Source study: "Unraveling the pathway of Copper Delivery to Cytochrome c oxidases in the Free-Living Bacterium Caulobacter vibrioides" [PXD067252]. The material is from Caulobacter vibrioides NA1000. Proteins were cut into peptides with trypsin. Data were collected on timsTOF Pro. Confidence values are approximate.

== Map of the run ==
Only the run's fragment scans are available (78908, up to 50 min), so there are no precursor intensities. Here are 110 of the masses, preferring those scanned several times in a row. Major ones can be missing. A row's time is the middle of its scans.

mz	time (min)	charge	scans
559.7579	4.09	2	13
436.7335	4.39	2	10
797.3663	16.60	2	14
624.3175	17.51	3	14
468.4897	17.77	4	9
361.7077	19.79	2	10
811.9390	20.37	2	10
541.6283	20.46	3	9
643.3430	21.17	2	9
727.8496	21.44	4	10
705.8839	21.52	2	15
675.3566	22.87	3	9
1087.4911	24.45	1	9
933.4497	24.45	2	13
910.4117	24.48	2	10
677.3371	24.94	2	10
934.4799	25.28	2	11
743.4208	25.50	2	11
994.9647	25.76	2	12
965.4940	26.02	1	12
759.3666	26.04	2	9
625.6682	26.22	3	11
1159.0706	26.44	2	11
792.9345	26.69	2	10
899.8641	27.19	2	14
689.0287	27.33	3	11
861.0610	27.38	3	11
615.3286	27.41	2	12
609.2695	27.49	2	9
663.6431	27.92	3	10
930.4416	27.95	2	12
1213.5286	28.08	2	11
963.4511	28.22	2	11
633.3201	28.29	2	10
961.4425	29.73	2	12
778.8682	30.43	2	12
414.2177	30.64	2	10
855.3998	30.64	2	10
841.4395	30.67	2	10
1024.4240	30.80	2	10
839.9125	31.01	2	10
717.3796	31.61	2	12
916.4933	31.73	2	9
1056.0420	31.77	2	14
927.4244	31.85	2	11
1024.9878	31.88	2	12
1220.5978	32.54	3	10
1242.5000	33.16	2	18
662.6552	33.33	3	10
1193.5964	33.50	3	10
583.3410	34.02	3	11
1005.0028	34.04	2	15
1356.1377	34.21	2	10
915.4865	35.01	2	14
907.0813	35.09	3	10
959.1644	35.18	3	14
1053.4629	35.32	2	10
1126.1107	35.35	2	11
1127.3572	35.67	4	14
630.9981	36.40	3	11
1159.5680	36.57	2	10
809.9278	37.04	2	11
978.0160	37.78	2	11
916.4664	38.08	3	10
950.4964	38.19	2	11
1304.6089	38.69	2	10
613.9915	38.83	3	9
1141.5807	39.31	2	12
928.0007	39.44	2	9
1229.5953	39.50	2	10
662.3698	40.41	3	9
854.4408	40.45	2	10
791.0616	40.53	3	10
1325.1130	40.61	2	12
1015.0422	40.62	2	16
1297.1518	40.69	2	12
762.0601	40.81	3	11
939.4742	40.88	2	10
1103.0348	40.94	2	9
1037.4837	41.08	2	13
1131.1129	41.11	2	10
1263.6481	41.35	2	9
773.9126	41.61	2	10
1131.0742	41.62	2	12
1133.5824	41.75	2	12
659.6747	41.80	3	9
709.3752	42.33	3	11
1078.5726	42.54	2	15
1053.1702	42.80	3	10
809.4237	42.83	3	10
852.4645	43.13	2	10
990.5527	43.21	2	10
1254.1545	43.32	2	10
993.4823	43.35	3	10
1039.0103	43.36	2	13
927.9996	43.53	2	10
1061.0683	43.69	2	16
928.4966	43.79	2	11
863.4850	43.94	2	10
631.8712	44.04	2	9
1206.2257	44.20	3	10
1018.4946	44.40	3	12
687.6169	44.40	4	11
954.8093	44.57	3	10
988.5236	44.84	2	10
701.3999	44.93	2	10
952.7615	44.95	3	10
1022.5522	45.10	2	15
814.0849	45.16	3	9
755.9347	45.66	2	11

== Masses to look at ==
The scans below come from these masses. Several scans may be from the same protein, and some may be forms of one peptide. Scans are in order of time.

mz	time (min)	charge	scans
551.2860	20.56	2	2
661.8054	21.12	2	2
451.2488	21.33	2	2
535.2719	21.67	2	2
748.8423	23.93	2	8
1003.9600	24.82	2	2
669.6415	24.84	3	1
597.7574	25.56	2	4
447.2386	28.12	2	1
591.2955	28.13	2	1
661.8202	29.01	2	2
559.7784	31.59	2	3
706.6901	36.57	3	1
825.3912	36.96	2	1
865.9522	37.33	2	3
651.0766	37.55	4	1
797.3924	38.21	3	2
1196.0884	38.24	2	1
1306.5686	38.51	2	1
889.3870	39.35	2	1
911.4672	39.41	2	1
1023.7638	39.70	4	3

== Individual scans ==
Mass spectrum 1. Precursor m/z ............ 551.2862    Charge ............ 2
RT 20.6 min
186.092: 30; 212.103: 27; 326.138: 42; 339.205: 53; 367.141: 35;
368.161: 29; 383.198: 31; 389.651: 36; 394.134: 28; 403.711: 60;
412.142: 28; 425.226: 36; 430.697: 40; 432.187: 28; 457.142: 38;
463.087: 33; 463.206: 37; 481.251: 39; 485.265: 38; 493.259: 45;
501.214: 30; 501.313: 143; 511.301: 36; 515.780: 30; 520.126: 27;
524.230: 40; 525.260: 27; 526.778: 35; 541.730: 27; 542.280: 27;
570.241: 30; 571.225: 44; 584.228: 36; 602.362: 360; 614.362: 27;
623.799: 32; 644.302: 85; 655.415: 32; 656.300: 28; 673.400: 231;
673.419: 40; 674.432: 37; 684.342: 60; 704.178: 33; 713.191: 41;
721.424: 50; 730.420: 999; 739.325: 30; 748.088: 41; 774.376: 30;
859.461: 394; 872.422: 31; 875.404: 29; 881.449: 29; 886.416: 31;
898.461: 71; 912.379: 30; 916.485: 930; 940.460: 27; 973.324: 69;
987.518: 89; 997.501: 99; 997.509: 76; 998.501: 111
Identified fragments:
ion	m/z
b(5)-NH3+	412.142
y(4)+	501.313
precursor-H2O++	542.280
b(7)-NH3+	584.228
y(5)+	602.362
y(6)+	673.400
y(7)+	730.420
y(8)+	859.461
y(9)+	916.485
y(10)+	987.518
Rank 1: NAGEGATVNIR (prob. 99%)

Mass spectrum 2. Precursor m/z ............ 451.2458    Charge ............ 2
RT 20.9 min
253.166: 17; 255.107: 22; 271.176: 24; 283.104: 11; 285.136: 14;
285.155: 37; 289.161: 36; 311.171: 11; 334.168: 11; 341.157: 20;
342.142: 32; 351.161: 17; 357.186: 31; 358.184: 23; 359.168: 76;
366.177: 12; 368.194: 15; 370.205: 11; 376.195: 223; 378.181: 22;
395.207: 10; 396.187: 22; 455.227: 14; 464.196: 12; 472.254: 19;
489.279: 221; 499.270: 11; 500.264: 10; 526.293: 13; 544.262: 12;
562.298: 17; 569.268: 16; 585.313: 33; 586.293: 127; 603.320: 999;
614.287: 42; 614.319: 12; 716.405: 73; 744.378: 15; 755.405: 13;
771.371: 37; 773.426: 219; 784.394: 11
Identified fragments:
ion	m/z
internal GIN	285.155
y(2)+	289.161
y(3)-H2O+	358.184
y(3)-NH3+	359.168
y(3)+	376.195
b(5)-H2O+	395.207
b(5)-NH3+	396.187
y(4)-NH3+	472.254
y(4)+	489.279
b(6)+	526.293
y(5)-H2O+	585.313
y(5)-NH3+	586.293
y(5)+	603.320
y(6)+	716.405
y(7)-H2O+	755.405
y(7)+	773.426
Rank 1: GAGINISNR (prob. 99%)

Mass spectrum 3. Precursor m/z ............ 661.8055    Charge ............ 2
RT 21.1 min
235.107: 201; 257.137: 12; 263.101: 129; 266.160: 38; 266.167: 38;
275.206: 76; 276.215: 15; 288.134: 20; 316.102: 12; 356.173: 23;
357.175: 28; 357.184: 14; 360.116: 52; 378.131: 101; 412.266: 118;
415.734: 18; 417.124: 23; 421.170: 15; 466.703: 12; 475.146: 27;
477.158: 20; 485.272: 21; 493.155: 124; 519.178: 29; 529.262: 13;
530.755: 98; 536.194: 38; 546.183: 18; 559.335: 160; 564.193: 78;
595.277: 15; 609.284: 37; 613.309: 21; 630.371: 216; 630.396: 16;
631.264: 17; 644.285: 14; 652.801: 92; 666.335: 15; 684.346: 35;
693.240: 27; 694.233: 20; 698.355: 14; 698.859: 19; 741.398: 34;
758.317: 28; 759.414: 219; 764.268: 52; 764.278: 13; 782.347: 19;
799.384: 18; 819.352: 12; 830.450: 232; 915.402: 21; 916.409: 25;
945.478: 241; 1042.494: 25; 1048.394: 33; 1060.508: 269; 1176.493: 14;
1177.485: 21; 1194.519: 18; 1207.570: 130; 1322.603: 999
Identified fragments:
ion	m/z
a(2)+	235.107
b(2)+	263.101
internal HK	266.160
y(2)+	275.206
internal AFH	356.173
b(3)-H2O+	360.116
b(3)+	378.131
y(3)+	412.266
y(7)++	415.734
b(4)-H2O+	475.146
b(4)+	493.155
y(9)++	530.755
b(5)-H2O+	546.183
y(4)+	559.335
b(5)+	564.193
y(10)-H2O++	595.277
y(5)+	630.371
precursor-H2O++	652.801
b(6)+	693.240
y(6)-H2O+	741.398
y(6)+	759.414
b(7)+	764.278
y(7)+	830.450
y(8)+	945.478
y(9)-H2O+	1042.494
b(9)+	1048.394
y(9)+	1060.508
b(10)+	1176.493
y(10)+	1207.570
precursor+	1322.603
Rank 1: DFDDAEAFHKK (prob. 99%)

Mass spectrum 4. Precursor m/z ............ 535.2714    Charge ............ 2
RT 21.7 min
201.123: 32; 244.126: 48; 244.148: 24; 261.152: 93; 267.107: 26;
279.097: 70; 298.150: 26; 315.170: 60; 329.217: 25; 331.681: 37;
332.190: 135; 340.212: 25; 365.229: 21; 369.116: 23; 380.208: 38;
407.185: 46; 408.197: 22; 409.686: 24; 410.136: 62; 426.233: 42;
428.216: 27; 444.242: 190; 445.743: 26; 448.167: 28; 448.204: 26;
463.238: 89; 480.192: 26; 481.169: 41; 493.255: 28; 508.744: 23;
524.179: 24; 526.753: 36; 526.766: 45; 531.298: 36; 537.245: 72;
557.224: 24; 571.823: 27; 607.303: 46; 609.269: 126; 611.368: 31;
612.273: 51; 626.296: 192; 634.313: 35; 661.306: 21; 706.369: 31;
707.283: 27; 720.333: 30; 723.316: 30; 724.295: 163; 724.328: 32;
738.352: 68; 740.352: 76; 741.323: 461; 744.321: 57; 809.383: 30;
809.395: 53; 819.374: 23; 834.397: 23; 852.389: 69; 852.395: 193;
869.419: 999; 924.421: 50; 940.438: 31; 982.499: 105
Identified fragments:
ion	m/z
b(2)+	201.123
y(2)-NH3+	244.126
y(2)+	261.152
internal DY	279.097
y(3)-NH3+	315.170
b(3)+	329.217
y(3)+	332.190
internal DYM	410.136
b(4)-H2O+	426.233
b(4)+	444.242
y(4)+	463.238
internal YMAN	480.192
precursor-NH3++	526.753
b(5)+	607.303
y(5)-NH3+	609.269
y(5)+	626.296
b(6)-H2O+	720.333
y(6)-H2O+	723.316
y(6)-NH3+	724.295
b(6)+	738.352
y(6)+	741.323
b(7)+	809.383
y(7)-NH3+	852.395
y(7)+	869.419
y(8)+	982.499
Rank 1: SLKDYMANK (prob. 99%)

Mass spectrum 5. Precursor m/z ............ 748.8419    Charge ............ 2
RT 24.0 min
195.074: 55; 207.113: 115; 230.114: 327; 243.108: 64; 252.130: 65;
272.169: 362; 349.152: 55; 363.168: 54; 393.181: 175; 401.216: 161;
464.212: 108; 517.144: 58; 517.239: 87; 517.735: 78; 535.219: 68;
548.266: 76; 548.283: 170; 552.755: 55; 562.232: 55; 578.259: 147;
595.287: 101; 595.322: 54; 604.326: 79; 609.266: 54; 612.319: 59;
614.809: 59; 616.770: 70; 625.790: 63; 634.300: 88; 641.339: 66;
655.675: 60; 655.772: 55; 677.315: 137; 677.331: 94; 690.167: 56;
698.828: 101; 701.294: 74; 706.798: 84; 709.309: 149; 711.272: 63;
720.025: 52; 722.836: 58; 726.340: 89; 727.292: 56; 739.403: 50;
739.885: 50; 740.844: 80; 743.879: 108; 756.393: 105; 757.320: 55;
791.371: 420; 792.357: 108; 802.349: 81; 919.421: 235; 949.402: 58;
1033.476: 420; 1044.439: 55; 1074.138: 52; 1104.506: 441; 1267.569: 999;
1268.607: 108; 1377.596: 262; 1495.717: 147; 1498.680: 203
Identified fragments:
ion	m/z
b(2)+	230.114
internal NQ	243.108
y(2)+	272.169
internal YAN	349.152
internal QYA	363.168
b(3)+	393.181
y(3)+	401.216
b(4)+	464.212
y(8)++	517.239
y(4)+	548.283
y(9)++	552.755
b(5)+	578.259
y(10)++	634.300
y(5)+	677.331
y(6)+	791.371
b(7)-H2O+	802.349
y(7)+	919.421
b(8)+	949.402
y(8)+	1033.476
y(9)+	1104.506
y(10)+	1267.569
y(11)-H2O+	1377.596
Rank 1: TQYANQNEFEPR (prob. 99%)

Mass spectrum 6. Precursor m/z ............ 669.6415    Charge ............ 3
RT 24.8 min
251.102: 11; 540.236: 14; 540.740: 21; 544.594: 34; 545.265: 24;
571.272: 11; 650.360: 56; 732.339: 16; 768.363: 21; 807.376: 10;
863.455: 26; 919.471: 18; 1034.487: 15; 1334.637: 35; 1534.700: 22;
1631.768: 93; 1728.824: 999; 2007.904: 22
Identified fragments:
ion	m/z
a(2)+	251.102
y(16)+++	544.594
y(6)+	650.360
y(14)++	732.339
y(16)-H2O++	807.376
y(9)+	919.471
y(10)+	1034.487
y(13)+	1334.637
y(15)+	1534.700
y(16)+	1631.768
y(17)+	1728.824
Rank 1: YDPPAEGDKDGPN[Deamidated]GGYVVR (prob. 85%)

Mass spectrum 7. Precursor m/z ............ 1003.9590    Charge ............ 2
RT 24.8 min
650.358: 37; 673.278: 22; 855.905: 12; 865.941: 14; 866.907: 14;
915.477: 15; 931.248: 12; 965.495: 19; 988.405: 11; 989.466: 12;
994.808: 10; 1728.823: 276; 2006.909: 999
Identified fragments:
ion	m/z
y(6)+	650.358
b(6)+	673.278
y(17)-H2O++	855.905
y(17)+	1728.823
precursor+	2006.909
Rank 1: YDPPAEGDKDGPN[Deamidated]GGYVVR (prob. 50%)

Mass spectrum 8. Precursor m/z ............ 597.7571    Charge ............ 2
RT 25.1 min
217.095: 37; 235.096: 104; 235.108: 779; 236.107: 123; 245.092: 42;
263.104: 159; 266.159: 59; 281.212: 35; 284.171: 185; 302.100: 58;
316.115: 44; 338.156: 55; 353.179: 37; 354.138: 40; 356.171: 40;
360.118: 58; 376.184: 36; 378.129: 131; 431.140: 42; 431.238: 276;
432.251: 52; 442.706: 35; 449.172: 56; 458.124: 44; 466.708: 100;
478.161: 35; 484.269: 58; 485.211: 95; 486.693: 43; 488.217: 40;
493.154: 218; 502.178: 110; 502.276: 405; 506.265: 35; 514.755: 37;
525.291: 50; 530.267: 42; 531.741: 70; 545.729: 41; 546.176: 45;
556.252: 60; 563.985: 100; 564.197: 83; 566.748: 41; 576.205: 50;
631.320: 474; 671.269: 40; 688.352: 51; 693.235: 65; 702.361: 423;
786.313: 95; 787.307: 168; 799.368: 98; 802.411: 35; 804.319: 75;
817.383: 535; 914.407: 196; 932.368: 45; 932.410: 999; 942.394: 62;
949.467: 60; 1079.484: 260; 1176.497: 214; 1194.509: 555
Against scan 3, the neutral mass is about 128.10 Da lighter. Shared peaks include scan 3's b(2)+, b(3)+, b(4)+, b(5)+ and b(6)+. Shifted by that mass: scan 3's y(3)+ to 284.171 (y(2)+ here), y(4)+ to 431.238 (y(3)+ here), y(5)+ to 502.276 (y(4)+ here), y(6)+ to 631.320 (y(5)+ here), y(7)+ to 702.361 (y(6)+ here).
Identified fragments:
ion	m/z
a(2)+	235.108
b(2)-H2O+	245.092
b(2)+	263.104
y(2)-H2O+	266.159
y(2)+	284.171
internal DDA	302.100
internal DAE	316.115
internal AFH	356.171
b(3)-H2O+	360.118
b(3)+	378.129
internal DDAE	431.140
y(3)+	431.238
y(8)++	466.708
y(4)-H2O+	484.269
internal EAFH	485.211
b(4)+	493.154
y(4)+	502.276
b(5)-H2O+	546.176
b(5)+	564.197
y(5)+	631.320
b(6)+	693.235
y(6)+	702.361
y(7)-H2O+	799.368
y(7)+	817.383
y(8)-H2O+	914.407
y(8)+	932.410
y(9)+	1079.484
precursor+	1194.509
Rank 1: DFDDAEAFHK (prob. 99%)

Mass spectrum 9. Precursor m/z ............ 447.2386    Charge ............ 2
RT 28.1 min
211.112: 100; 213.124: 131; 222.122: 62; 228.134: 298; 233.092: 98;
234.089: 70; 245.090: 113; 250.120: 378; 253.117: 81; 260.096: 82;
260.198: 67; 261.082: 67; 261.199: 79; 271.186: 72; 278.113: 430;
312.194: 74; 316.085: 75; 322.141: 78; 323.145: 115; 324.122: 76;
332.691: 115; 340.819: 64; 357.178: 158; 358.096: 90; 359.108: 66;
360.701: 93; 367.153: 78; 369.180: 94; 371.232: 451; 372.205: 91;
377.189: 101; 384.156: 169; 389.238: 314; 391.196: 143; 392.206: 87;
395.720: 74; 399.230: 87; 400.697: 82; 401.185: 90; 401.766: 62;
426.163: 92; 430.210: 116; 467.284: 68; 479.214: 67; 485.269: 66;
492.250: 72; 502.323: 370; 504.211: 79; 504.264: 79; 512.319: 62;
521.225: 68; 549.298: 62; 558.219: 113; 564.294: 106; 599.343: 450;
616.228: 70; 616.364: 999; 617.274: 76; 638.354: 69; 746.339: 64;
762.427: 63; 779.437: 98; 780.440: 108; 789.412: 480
Identified fragments:
ion	m/z
internal NL	228.134
a(2)+	250.120
y(2)+	260.198
b(2)-NH3+	261.082
b(2)+	278.113
internal NLE	357.178
y(3)-H2O+	371.232
y(3)+	389.238
internal YNL	391.196
y(4)+	502.323
y(5)-NH3+	599.343
y(5)+	616.364
y(6)+	779.437
Rank 1: NYNLELK (prob. 99%)

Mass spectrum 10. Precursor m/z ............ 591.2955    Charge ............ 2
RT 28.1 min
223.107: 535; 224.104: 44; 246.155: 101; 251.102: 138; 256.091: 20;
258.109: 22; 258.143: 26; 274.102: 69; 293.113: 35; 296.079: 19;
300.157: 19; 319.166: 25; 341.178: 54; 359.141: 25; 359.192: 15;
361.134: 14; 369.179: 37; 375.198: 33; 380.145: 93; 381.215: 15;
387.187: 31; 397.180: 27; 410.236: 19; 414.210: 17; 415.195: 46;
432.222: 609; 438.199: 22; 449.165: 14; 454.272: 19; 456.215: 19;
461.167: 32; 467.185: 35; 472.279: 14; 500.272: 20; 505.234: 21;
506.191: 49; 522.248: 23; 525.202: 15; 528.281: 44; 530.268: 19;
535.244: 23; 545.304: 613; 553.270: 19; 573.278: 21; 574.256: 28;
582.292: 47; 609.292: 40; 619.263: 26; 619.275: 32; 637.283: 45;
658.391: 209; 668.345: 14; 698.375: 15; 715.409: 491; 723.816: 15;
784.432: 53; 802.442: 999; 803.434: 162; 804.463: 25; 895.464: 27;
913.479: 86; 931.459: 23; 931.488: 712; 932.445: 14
Identified fragments:
ion	m/z
a(2)+	223.107
y(2)+	246.155
b(2)+	251.102
internal ESG-H2O	256.091
internal GEA	258.109
internal SGL	258.143
internal ESG	274.102
internal YE	293.113
internal IGE	300.157
y(3)+	375.198
b(3)+	380.145
internal ESGL	387.187
y(4)-H2O+	414.210
y(4)-NH3+	415.195
y(4)+	432.222
b(4)-H2O+	449.165
b(5)-H2O+	506.191
y(5)-NH3+	528.281
y(5)+	545.304
precursor-H2O++	582.292
a(6)+	609.292
b(6)-H2O+	619.275
b(6)+	637.283
y(6)+	658.391
y(7)-NH3+	698.375
y(7)+	715.409
y(8)-H2O+	784.432
y(8)+	802.442
y(9)-H2O+	913.479
y(9)+	931.488
Rank 1: SYESGLIGEAR (prob. 99%)

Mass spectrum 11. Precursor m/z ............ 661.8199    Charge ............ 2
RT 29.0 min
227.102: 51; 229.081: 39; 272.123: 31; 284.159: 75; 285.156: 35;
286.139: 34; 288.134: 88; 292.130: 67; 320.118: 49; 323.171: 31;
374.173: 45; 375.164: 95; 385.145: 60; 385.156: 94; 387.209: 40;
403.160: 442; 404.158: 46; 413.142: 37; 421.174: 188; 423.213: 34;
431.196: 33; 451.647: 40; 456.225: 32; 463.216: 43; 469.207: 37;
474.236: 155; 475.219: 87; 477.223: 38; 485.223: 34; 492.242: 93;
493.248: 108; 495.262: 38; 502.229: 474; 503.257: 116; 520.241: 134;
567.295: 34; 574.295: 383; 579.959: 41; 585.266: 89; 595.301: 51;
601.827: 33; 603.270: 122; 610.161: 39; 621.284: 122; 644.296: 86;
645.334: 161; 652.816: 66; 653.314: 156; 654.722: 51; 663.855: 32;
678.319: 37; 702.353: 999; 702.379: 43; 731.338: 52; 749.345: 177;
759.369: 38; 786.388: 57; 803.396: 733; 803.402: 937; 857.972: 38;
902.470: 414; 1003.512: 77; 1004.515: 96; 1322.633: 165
Identified fragments:
ion	m/z
internal AAE	272.123
a(3)+	292.130
y(6)++	323.171
b(4)-H2O+	403.160
b(4)+	421.174
a(5)+	492.242
b(5)-H2O+	502.229
y(4)+	503.257
b(5)+	520.241
y(5)+	574.295
y(12)-H2O++	595.301
b(6)-H2O+	603.270
b(6)+	621.284
y(6)+	645.334
precursor-H2O++	652.816
precursor-NH3++	653.314
b(7)+	678.319
y(7)+	702.353
b(8)-H2O+	731.338
b(8)+	749.345
y(8)+	803.402
y(9)+	902.470
y(10)+	1003.512
y(10)+ iso1	1004.515
precursor+	1322.633
Rank 1: N[Deamidated]GFTVTGAAEAQR (prob. 99%)

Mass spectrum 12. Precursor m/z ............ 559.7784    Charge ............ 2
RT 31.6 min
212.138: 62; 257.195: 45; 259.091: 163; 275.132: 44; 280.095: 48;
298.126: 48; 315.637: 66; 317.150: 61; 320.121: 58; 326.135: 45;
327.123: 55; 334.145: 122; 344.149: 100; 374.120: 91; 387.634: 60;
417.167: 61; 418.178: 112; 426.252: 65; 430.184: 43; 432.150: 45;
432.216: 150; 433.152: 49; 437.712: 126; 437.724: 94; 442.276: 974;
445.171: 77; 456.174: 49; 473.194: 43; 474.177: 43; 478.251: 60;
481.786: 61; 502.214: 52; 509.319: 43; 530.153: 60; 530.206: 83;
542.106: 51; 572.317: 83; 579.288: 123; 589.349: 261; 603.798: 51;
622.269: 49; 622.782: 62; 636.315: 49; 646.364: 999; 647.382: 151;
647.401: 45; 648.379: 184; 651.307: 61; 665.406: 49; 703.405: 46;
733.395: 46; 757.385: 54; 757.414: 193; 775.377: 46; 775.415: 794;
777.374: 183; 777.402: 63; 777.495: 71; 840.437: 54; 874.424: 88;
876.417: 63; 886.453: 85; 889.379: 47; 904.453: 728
Identified fragments:
ion	m/z
internal EE	259.091
b(3)-H2O+	326.135
b(3)+	344.149
y(4)+	442.276
b(4)+	473.194
a(5)+	502.214
b(5)+	530.206
y(5)-NH3+	572.317
y(5)+	589.349
y(6)+	646.364
y(7)-H2O+	757.385
y(7)+	775.415
y(8)-H2O+	886.453
y(8)+	904.453
Rank 1: DVEEGFPAVR (prob. 99%)

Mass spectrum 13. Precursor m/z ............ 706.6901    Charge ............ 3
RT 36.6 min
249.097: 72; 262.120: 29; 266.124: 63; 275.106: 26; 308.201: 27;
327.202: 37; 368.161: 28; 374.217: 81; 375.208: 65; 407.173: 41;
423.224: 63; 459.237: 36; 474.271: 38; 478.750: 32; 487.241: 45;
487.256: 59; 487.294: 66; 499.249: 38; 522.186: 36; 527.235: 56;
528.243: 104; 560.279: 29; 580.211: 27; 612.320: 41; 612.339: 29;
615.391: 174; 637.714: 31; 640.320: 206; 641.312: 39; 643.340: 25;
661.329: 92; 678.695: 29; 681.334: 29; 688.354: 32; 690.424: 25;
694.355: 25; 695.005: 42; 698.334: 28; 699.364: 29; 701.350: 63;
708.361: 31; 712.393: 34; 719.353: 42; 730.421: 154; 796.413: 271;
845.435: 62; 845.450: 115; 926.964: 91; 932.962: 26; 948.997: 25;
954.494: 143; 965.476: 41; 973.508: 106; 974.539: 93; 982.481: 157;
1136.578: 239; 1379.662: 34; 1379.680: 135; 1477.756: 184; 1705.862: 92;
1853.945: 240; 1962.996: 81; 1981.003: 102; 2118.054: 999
Identified fragments:
ion	m/z
b(2)-NH3+	249.097
internal FN	262.120
b(2)+	266.124
y(5)++	308.201
internal NLV	327.202
y(3)+	374.217
internal GWY	407.173
y(7)++	423.224
internal FNLV	474.271
y(8)-NH3++	478.750
y(8)++	487.256
y(4)+	487.294
internal YQDD	522.186
b(4)+	527.235
y(9)-NH3++	560.279
y(5)+	615.391
b(5)+	640.320
y(11)-H2O++	681.334
y(6)+	730.421
b(7)+	796.413
y(7)+	845.450
y(15)++	926.964
a(8)+	954.494
b(8)-NH3+	965.476
y(8)+	973.508
b(8)+	982.481
y(9)+	1136.578
y(11)+	1379.662
y(14)+	1705.862
y(16)-H2O+	1962.996
y(16)+	1981.003
precursor+	2118.054
Rank 1: HQFNLVGWYQDDKLQAR (prob. 99%)

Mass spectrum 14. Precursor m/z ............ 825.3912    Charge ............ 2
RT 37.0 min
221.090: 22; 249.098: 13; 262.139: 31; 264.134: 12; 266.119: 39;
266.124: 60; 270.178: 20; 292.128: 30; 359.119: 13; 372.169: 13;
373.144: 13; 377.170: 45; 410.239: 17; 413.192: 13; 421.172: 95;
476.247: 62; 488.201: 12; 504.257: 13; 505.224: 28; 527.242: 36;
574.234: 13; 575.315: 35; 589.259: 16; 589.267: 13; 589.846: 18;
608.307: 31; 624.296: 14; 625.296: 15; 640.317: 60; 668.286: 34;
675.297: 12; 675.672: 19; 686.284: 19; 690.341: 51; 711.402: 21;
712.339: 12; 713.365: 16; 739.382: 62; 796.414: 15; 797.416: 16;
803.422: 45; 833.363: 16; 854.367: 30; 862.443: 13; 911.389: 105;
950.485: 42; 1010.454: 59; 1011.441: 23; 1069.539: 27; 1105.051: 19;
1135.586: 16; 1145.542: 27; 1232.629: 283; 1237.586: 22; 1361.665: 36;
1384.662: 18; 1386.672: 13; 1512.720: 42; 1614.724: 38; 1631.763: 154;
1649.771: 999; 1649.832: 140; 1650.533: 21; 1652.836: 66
Relative to scan 13, this peptide measures about 468.28 Da lighter. Shared peaks include that scan's b(2)+, b(4)+, b(5)+ and b(7)+. Shifted by that mass: that scan's y(6)+ to 262.139 (y(2)+ here), y(7)+ to 377.170 (y(3)+ here), y(8)+ to 505.224 (y(4)+ here), y(9)+ to 668.286 (y(5)+ here), y(11)+ to 911.389 (y(7)+ here).
Identified fragments:
ion	m/z
b(2)-NH3+	249.098
y(2)+	262.139
b(2)+	266.124
internal QDD	359.119
y(3)+	377.170
b(3)+	413.192
y(4)-NH3+	488.201
y(4)+	505.224
b(4)+	527.242
b(5)+	640.317
y(5)+	668.286
b(6)+	739.382
b(7)+	796.414
y(6)+	854.367
y(7)+	911.389
y(8)+	1010.454
b(9)+	1145.542
y(10)+	1237.586
y(11)+	1384.662
y(12)+	1512.720
precursor+	1649.771
Rank 1: HQFNLVGWYQDDK (prob. 99%)

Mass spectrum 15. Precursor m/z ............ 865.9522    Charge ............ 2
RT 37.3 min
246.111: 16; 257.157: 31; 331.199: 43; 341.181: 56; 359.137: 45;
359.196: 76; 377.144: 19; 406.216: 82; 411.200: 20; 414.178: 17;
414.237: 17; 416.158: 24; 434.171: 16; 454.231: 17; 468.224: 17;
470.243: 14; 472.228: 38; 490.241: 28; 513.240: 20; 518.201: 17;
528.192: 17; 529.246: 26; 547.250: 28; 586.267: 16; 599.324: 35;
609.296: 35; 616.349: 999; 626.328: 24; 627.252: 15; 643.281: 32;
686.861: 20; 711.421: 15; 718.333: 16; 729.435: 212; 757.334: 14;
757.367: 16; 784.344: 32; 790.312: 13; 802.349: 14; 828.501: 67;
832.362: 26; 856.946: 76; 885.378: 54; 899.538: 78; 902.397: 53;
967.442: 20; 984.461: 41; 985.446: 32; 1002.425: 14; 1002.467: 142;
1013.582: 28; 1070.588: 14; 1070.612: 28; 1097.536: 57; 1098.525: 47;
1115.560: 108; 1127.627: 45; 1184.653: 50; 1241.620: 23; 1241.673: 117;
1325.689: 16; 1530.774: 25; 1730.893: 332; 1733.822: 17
Identified fragments:
ion	m/z
internal SGT	246.111
a(4)+	331.199
b(4)-H2O+	341.181
b(4)+	359.196
y(3)+	406.216
internal PIMQ	470.243
b(5)-H2O+	472.228
b(5)+	490.241
b(6)-H2O+	529.246
b(6)+	547.250
b(7)-H2O+	586.267
y(5)-NH3+	599.324
y(5)+	616.349
b(8)-H2O+	643.281
y(14)++	686.861
y(6)+	729.435
y(7)+	828.501
b(10)+	832.362
precursor-H2O++	856.946
b(11)-H2O+	885.378
y(8)+	899.538
b(12)-H2O+	984.461
b(12)-NH3+	985.446
b(12)+	1002.467
y(9)+	1013.582
y(10)+	1070.612
b(13)-H2O+	1097.536
b(13)-NH3+	1098.525
b(13)+	1115.560
y(11)+	1127.627
y(12)+	1184.653
y(13)+	1241.673
b(15)+	1325.689
y(16)+	1530.774
precursor+	1730.893
Rank 1: LSGTMGGGGNAVIPIMQK (prob. 99%)

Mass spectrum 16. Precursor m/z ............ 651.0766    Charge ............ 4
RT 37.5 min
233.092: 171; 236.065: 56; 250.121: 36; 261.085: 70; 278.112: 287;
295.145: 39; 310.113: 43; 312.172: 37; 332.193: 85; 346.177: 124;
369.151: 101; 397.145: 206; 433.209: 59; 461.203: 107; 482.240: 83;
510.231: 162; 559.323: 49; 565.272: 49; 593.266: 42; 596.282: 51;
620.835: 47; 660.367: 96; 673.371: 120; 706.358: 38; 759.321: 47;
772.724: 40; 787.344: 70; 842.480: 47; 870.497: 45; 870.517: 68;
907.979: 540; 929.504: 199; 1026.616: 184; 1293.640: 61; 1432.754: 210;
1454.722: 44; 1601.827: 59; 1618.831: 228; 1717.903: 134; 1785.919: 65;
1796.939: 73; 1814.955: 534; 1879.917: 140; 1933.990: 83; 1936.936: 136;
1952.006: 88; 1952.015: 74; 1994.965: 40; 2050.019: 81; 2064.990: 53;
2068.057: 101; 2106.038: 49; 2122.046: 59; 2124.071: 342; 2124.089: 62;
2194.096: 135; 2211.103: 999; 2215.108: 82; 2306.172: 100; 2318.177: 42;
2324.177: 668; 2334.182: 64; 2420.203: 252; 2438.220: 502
Identified fragments:
ion	m/z
a(2)+	250.121
b(2)-NH3+	261.085
b(2)+	278.112
internal GDH	310.113
y(4)+	332.193
internal SGDH	397.145
b(4)-NH3+	461.203
y(7)+	559.323
y(8)+	660.367
y(14)++	673.371
b(7)+	787.344
y(10)+	870.497
y(18)++	907.979
y(11)+	1026.616
y(15)+	1432.754
y(16)+	1618.831
y(17)+	1717.903
y(18)-H2O+	1796.939
y(18)+	1814.955
y(19)-H2O+	1933.990
y(19)+	1952.015
y(20)-NH3+	2050.019
y(21)-H2O+	2106.038
y(21)+	2124.071
y(22)+	2211.103
y(23)-H2O+	2306.172
y(23)+	2324.177
y(24)-H2O+	2420.203
y(24)+	2438.220
Rank 1: YNISGDHPVWSGFDRPITGGLGAGK (prob. 99%)

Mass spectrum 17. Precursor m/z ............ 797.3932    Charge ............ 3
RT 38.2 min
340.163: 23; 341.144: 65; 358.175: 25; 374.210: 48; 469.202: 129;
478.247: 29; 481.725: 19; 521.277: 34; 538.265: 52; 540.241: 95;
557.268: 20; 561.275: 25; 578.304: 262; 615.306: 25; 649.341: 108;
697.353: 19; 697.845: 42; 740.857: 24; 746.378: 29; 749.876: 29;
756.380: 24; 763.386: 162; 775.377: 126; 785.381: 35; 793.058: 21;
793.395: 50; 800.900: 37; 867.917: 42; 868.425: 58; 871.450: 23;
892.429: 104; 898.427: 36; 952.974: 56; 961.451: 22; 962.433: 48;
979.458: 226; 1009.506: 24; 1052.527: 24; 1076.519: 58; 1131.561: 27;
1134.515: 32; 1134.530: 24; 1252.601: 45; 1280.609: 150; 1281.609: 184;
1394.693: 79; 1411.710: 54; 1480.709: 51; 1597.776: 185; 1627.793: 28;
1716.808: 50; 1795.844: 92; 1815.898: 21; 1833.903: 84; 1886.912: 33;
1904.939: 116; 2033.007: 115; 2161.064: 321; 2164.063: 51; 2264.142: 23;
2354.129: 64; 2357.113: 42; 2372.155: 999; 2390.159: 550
Identified fragments:
ion	m/z
b(4)-H2O+	340.163
b(4)-NH3+	341.144
b(4)+	358.175
y(3)+	374.210
b(5)-NH3+	469.202
y(9)-NH3++	481.725
y(4)+	521.277
y(10)-NH3++	538.265
b(6)-NH3+	540.241
b(6)+	557.268
y(5)-NH3+	561.275
y(5)+	578.304
y(6)+	649.341
b(14)-H2O++	697.353
b(14)-NH3++	697.845
b(15)++	749.876
y(7)+	763.386
b(8)-H2O+	775.377
b(8)+	793.395
y(16)++	867.917
y(16)++ iso1	868.425
y(8)+	892.429
b(18)-NH3++	898.427
y(18)++	952.974
y(9)-H2O+	961.451
y(9)-NH3+	962.433
y(9)+	979.458
y(20)++	1052.527
b(11)-H2O+	1076.519
y(22)++	1131.561
b(12)-NH3+	1134.530
b(13)-H2O+	1280.609
b(13)-NH3+	1281.609
b(14)-NH3+	1394.693
b(14)+	1411.710
y(15)+	1597.776
b(16)+	1627.793
y(16)-H2O+	1716.808
b(18)-NH3+	1795.844
y(17)-H2O+	1815.898
y(17)+	1833.903
y(18)-H2O+	1886.912
y(18)+	1904.939
y(19)+	2033.007
y(21)+	2161.064
precursor+	2390.159
Rank 1: QTGAQAVHPGFGFLSENAGFAQR (prob. 99%)

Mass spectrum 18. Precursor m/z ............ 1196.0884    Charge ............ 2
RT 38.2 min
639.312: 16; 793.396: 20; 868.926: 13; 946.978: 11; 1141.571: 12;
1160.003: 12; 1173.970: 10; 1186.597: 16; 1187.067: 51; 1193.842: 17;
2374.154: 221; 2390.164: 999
Identified fragments:
ion	m/z
b(7)-NH3+	639.312
b(8)+	793.396
precursor-H2O++	1186.597
precursor-NH3++	1187.067
precursor+	2390.164
Rank 1: QTGAQAVHPGFGFLSENAGFAQR isolated at M+1 (prob. 55%)

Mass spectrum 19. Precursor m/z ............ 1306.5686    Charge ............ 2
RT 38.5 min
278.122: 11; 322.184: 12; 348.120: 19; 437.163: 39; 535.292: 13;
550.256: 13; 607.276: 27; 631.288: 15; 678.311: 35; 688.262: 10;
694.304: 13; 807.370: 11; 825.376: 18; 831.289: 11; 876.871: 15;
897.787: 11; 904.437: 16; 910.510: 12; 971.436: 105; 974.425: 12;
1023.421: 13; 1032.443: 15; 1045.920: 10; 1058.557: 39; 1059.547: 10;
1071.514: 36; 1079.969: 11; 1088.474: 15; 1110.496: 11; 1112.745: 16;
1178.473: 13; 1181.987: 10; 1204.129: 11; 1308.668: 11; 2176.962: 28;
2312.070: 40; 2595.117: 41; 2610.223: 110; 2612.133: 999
Identified fragments:
ion	m/z
y(2)+	322.184
b(3)-H2O+	348.120
b(4)+	437.163
y(4)+	535.292
b(5)+	550.256
b(6)+	607.276
b(7)+	678.311
b(8)-H2O+	807.370
b(8)+	825.376
y(8)+	971.436
y(19)-NH3++	1023.421
y(20)-NH3++	1079.969
y(20)++	1088.474
b(11)-H2O+	1110.496
Rank 1: DSYAIGAFSSEGNNEVSSDM[Oxidation]NVFR (prob. 90%)

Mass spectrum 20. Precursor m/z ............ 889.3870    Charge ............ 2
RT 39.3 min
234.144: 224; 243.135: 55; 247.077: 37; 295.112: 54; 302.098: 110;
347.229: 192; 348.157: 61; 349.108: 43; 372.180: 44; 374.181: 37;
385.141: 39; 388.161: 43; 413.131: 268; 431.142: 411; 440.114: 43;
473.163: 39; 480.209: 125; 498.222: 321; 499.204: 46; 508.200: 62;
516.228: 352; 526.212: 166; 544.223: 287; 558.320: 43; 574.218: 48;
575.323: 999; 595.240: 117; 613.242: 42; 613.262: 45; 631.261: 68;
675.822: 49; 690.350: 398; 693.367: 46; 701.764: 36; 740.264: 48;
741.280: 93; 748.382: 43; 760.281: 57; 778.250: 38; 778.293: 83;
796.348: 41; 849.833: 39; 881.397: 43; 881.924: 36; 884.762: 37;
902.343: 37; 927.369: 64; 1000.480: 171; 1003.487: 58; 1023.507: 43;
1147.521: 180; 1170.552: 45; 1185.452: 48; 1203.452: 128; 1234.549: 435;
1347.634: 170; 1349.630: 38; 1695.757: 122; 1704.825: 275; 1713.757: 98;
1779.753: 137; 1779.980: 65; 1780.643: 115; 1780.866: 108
Identified fragments:
ion	m/z
y(2)+	234.144
internal EI	243.135
internal M[Oxidation]F	295.112
b(3)+	302.098
y(3)+	347.229
internal ISM[Oxidation]	348.157
b(4)-H2O+	413.131
b(4)+	431.142
a(5)+	516.228
b(5)-H2O+	526.212
b(5)+	544.223
y(5)+	575.323
b(6)-H2O+	613.242
b(6)+	631.261
y(6)+	690.350
b(7)-H2O+	760.281
b(7)+	778.293
y(13)++	796.348
y(8)+	1000.480
y(9)+	1147.521
y(10)-CH4SO+	1170.552
b(10)+	1203.452
y(10)+	1234.549
y(11)+	1347.634
Rank 1: EGDEISM[Oxidation]FYDPMISK (prob. 99%)

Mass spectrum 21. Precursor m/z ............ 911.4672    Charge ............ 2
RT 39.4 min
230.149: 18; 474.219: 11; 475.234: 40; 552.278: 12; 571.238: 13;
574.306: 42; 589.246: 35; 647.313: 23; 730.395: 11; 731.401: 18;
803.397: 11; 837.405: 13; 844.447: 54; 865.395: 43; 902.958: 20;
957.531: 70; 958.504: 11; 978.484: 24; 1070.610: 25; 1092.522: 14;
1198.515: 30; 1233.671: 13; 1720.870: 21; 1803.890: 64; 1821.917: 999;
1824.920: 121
Identified fragments:
ion	m/z
b(2)+	230.149
b(4)+	474.219
y(3)+	475.234
b(5)-H2O+	571.238
y(4)+	574.306
b(5)+	589.246
y(6)+	730.395
y(7)+	844.447
b(7)+	865.395
precursor-NH3++	902.958
y(8)+	957.531
b(8)+	978.484
y(9)+	1070.610
b(9)+	1092.522
y(10)+	1233.671
y(14)+	1720.870
precursor+	1821.917
Rank 1: TKEDDYLLNGVVNWR (prob. 90%)

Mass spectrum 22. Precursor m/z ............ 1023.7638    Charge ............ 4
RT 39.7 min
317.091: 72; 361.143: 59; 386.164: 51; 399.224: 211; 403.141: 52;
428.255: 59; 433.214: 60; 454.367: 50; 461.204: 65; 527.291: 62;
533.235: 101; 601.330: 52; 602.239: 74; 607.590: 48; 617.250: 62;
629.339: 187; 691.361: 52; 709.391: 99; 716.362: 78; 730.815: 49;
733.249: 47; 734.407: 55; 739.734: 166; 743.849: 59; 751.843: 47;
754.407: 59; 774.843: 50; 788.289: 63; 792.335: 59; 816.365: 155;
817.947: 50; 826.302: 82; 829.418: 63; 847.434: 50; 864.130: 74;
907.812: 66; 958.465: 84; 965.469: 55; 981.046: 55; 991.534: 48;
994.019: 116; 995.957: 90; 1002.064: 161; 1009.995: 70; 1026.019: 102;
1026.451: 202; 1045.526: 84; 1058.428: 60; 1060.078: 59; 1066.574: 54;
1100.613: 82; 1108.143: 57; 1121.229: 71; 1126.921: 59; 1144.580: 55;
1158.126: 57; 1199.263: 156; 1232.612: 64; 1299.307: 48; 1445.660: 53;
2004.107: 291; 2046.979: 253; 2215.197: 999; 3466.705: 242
Identified fragments:
ion	m/z
b(4)+	399.224
internal NQC[Carbamidomethyl]	403.141
b(6)+	629.339
b(7)+	716.362
y(14)++	817.947
y(23)+++	864.130
b(9)+	958.465
y(18)++	1002.064
y(28)+++	1045.526
b(13)+	1445.660
y(20)+	2215.197
Rank 1: AIDVVMSQNQC[Carbamidomethyl]QAGEFVPDPITGKPVFQGYTVNRPTK (prob. 90%)

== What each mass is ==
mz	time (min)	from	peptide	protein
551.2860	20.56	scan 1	NAGEGATVNIR	TonB-dependent receptor (A0A0H3C6A4)
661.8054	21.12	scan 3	DFDDAEAFHKK	TonB-dependent receptor (A0A0H3C6A4)
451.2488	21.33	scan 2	GAGINISNR	TonB-dependent receptor (A0A0H3C6A4)
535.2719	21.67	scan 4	SLKDYMANK	TonB-dependent receptor (A0A0H3C6A4)
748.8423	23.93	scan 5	TQYANQNEFEPR	TonB-dependent receptor (A0A0H3C6A4)
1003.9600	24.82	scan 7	YDPPAEGDKDGPN[Deamidated]GGYVVR (uncertain)	propionyl-CoA carboxylase (A0A0H3CA85), if the peptide is right
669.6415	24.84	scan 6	YDPPAEGDKDGPN[Deamidated]GGYVVR	propionyl-CoA carboxylase (A0A0H3CA85)
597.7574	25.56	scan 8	DFDDAEAFHK	TonB-dependent receptor (A0A0H3C6A4)
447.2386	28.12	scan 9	NYNLELK	TonB-dependent receptor (A0A0H3C6A4)
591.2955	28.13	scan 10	SYESGLIGEAR	propionyl-CoA carboxylase (A0A0H3CA85)
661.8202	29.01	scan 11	N[Deamidated]GFTVTGAAEAQR	TonB-dependent receptor (A0A0H3C6A4)
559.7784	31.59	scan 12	DVEEGFPAVR	propionyl-CoA carboxylase (A0A0H3CA85)
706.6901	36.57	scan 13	HQFNLVGWYQDDKLQAR	TonB-dependent receptor (A0A0H3C6A4)
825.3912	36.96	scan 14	HQFNLVGWYQDDK	TonB-dependent receptor (A0A0H3C6A4)
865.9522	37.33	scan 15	LSGTMGGGGNAVIPIMQK	TonB-dependent receptor (A0A0H3C6A4)
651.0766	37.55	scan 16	YNISGDHPVWSGFDRPITGGLGAGK	TonB-dependent receptor (A0A0H3C6A4)
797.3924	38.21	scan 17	QTGAQAVHPGFGFLSENAGFAQR	propionyl-CoA carboxylase (A0A0H3CA85)
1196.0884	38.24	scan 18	QTGAQAVHPGFGFLSENAGFAQR isolated at M+1 (uncertain)	propionyl-CoA carboxylase (A0A0H3CA85), if the peptide is right
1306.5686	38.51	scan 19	DSYAIGAFSSEGNNEVSSDM[Oxidation]NVFR	TonB-dependent receptor (A0A0H3C6A4)
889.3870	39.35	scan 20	EGDEISM[Oxidation]FYDPMISK	propionyl-CoA carboxylase (A0A0H3CA85)
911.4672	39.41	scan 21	TKEDDYLLNGVVNWR	TonB-dependent receptor (A0A0H3C6A4)
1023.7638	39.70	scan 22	AIDVVMSQNQC[Carbamidomethyl]QAGEFVPDPITGKPVFQGYTVNRPTK	TonB-dependent receptor (A0A0H3C6A4)

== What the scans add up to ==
- Scans 1, 2, 3, 4, 5, 8, 9, 11, 13, 14, 15, 16, 19, 21 and 22: 15 peptides of TonB-dependent receptor (CCNA_01021, A0A0H3C6A4). These scans cover residues 99-109, 178-190, 194-208, 298-306, 363-369, 466-523, 589-625, 655-665, 932-948, 958-975 and 1017-1028 of its 1037 residues.
- Scans 6, 10, 12, 17 and 20: 5 peptides of propionyl-CoA carboxylase (CCNA_02261, A0A0H3CA85). These scans cover residues 72-94, 176-185, 358-376, 383-397 and 488-498 of its 669 residues. Scans 7 and 18 may belong here too.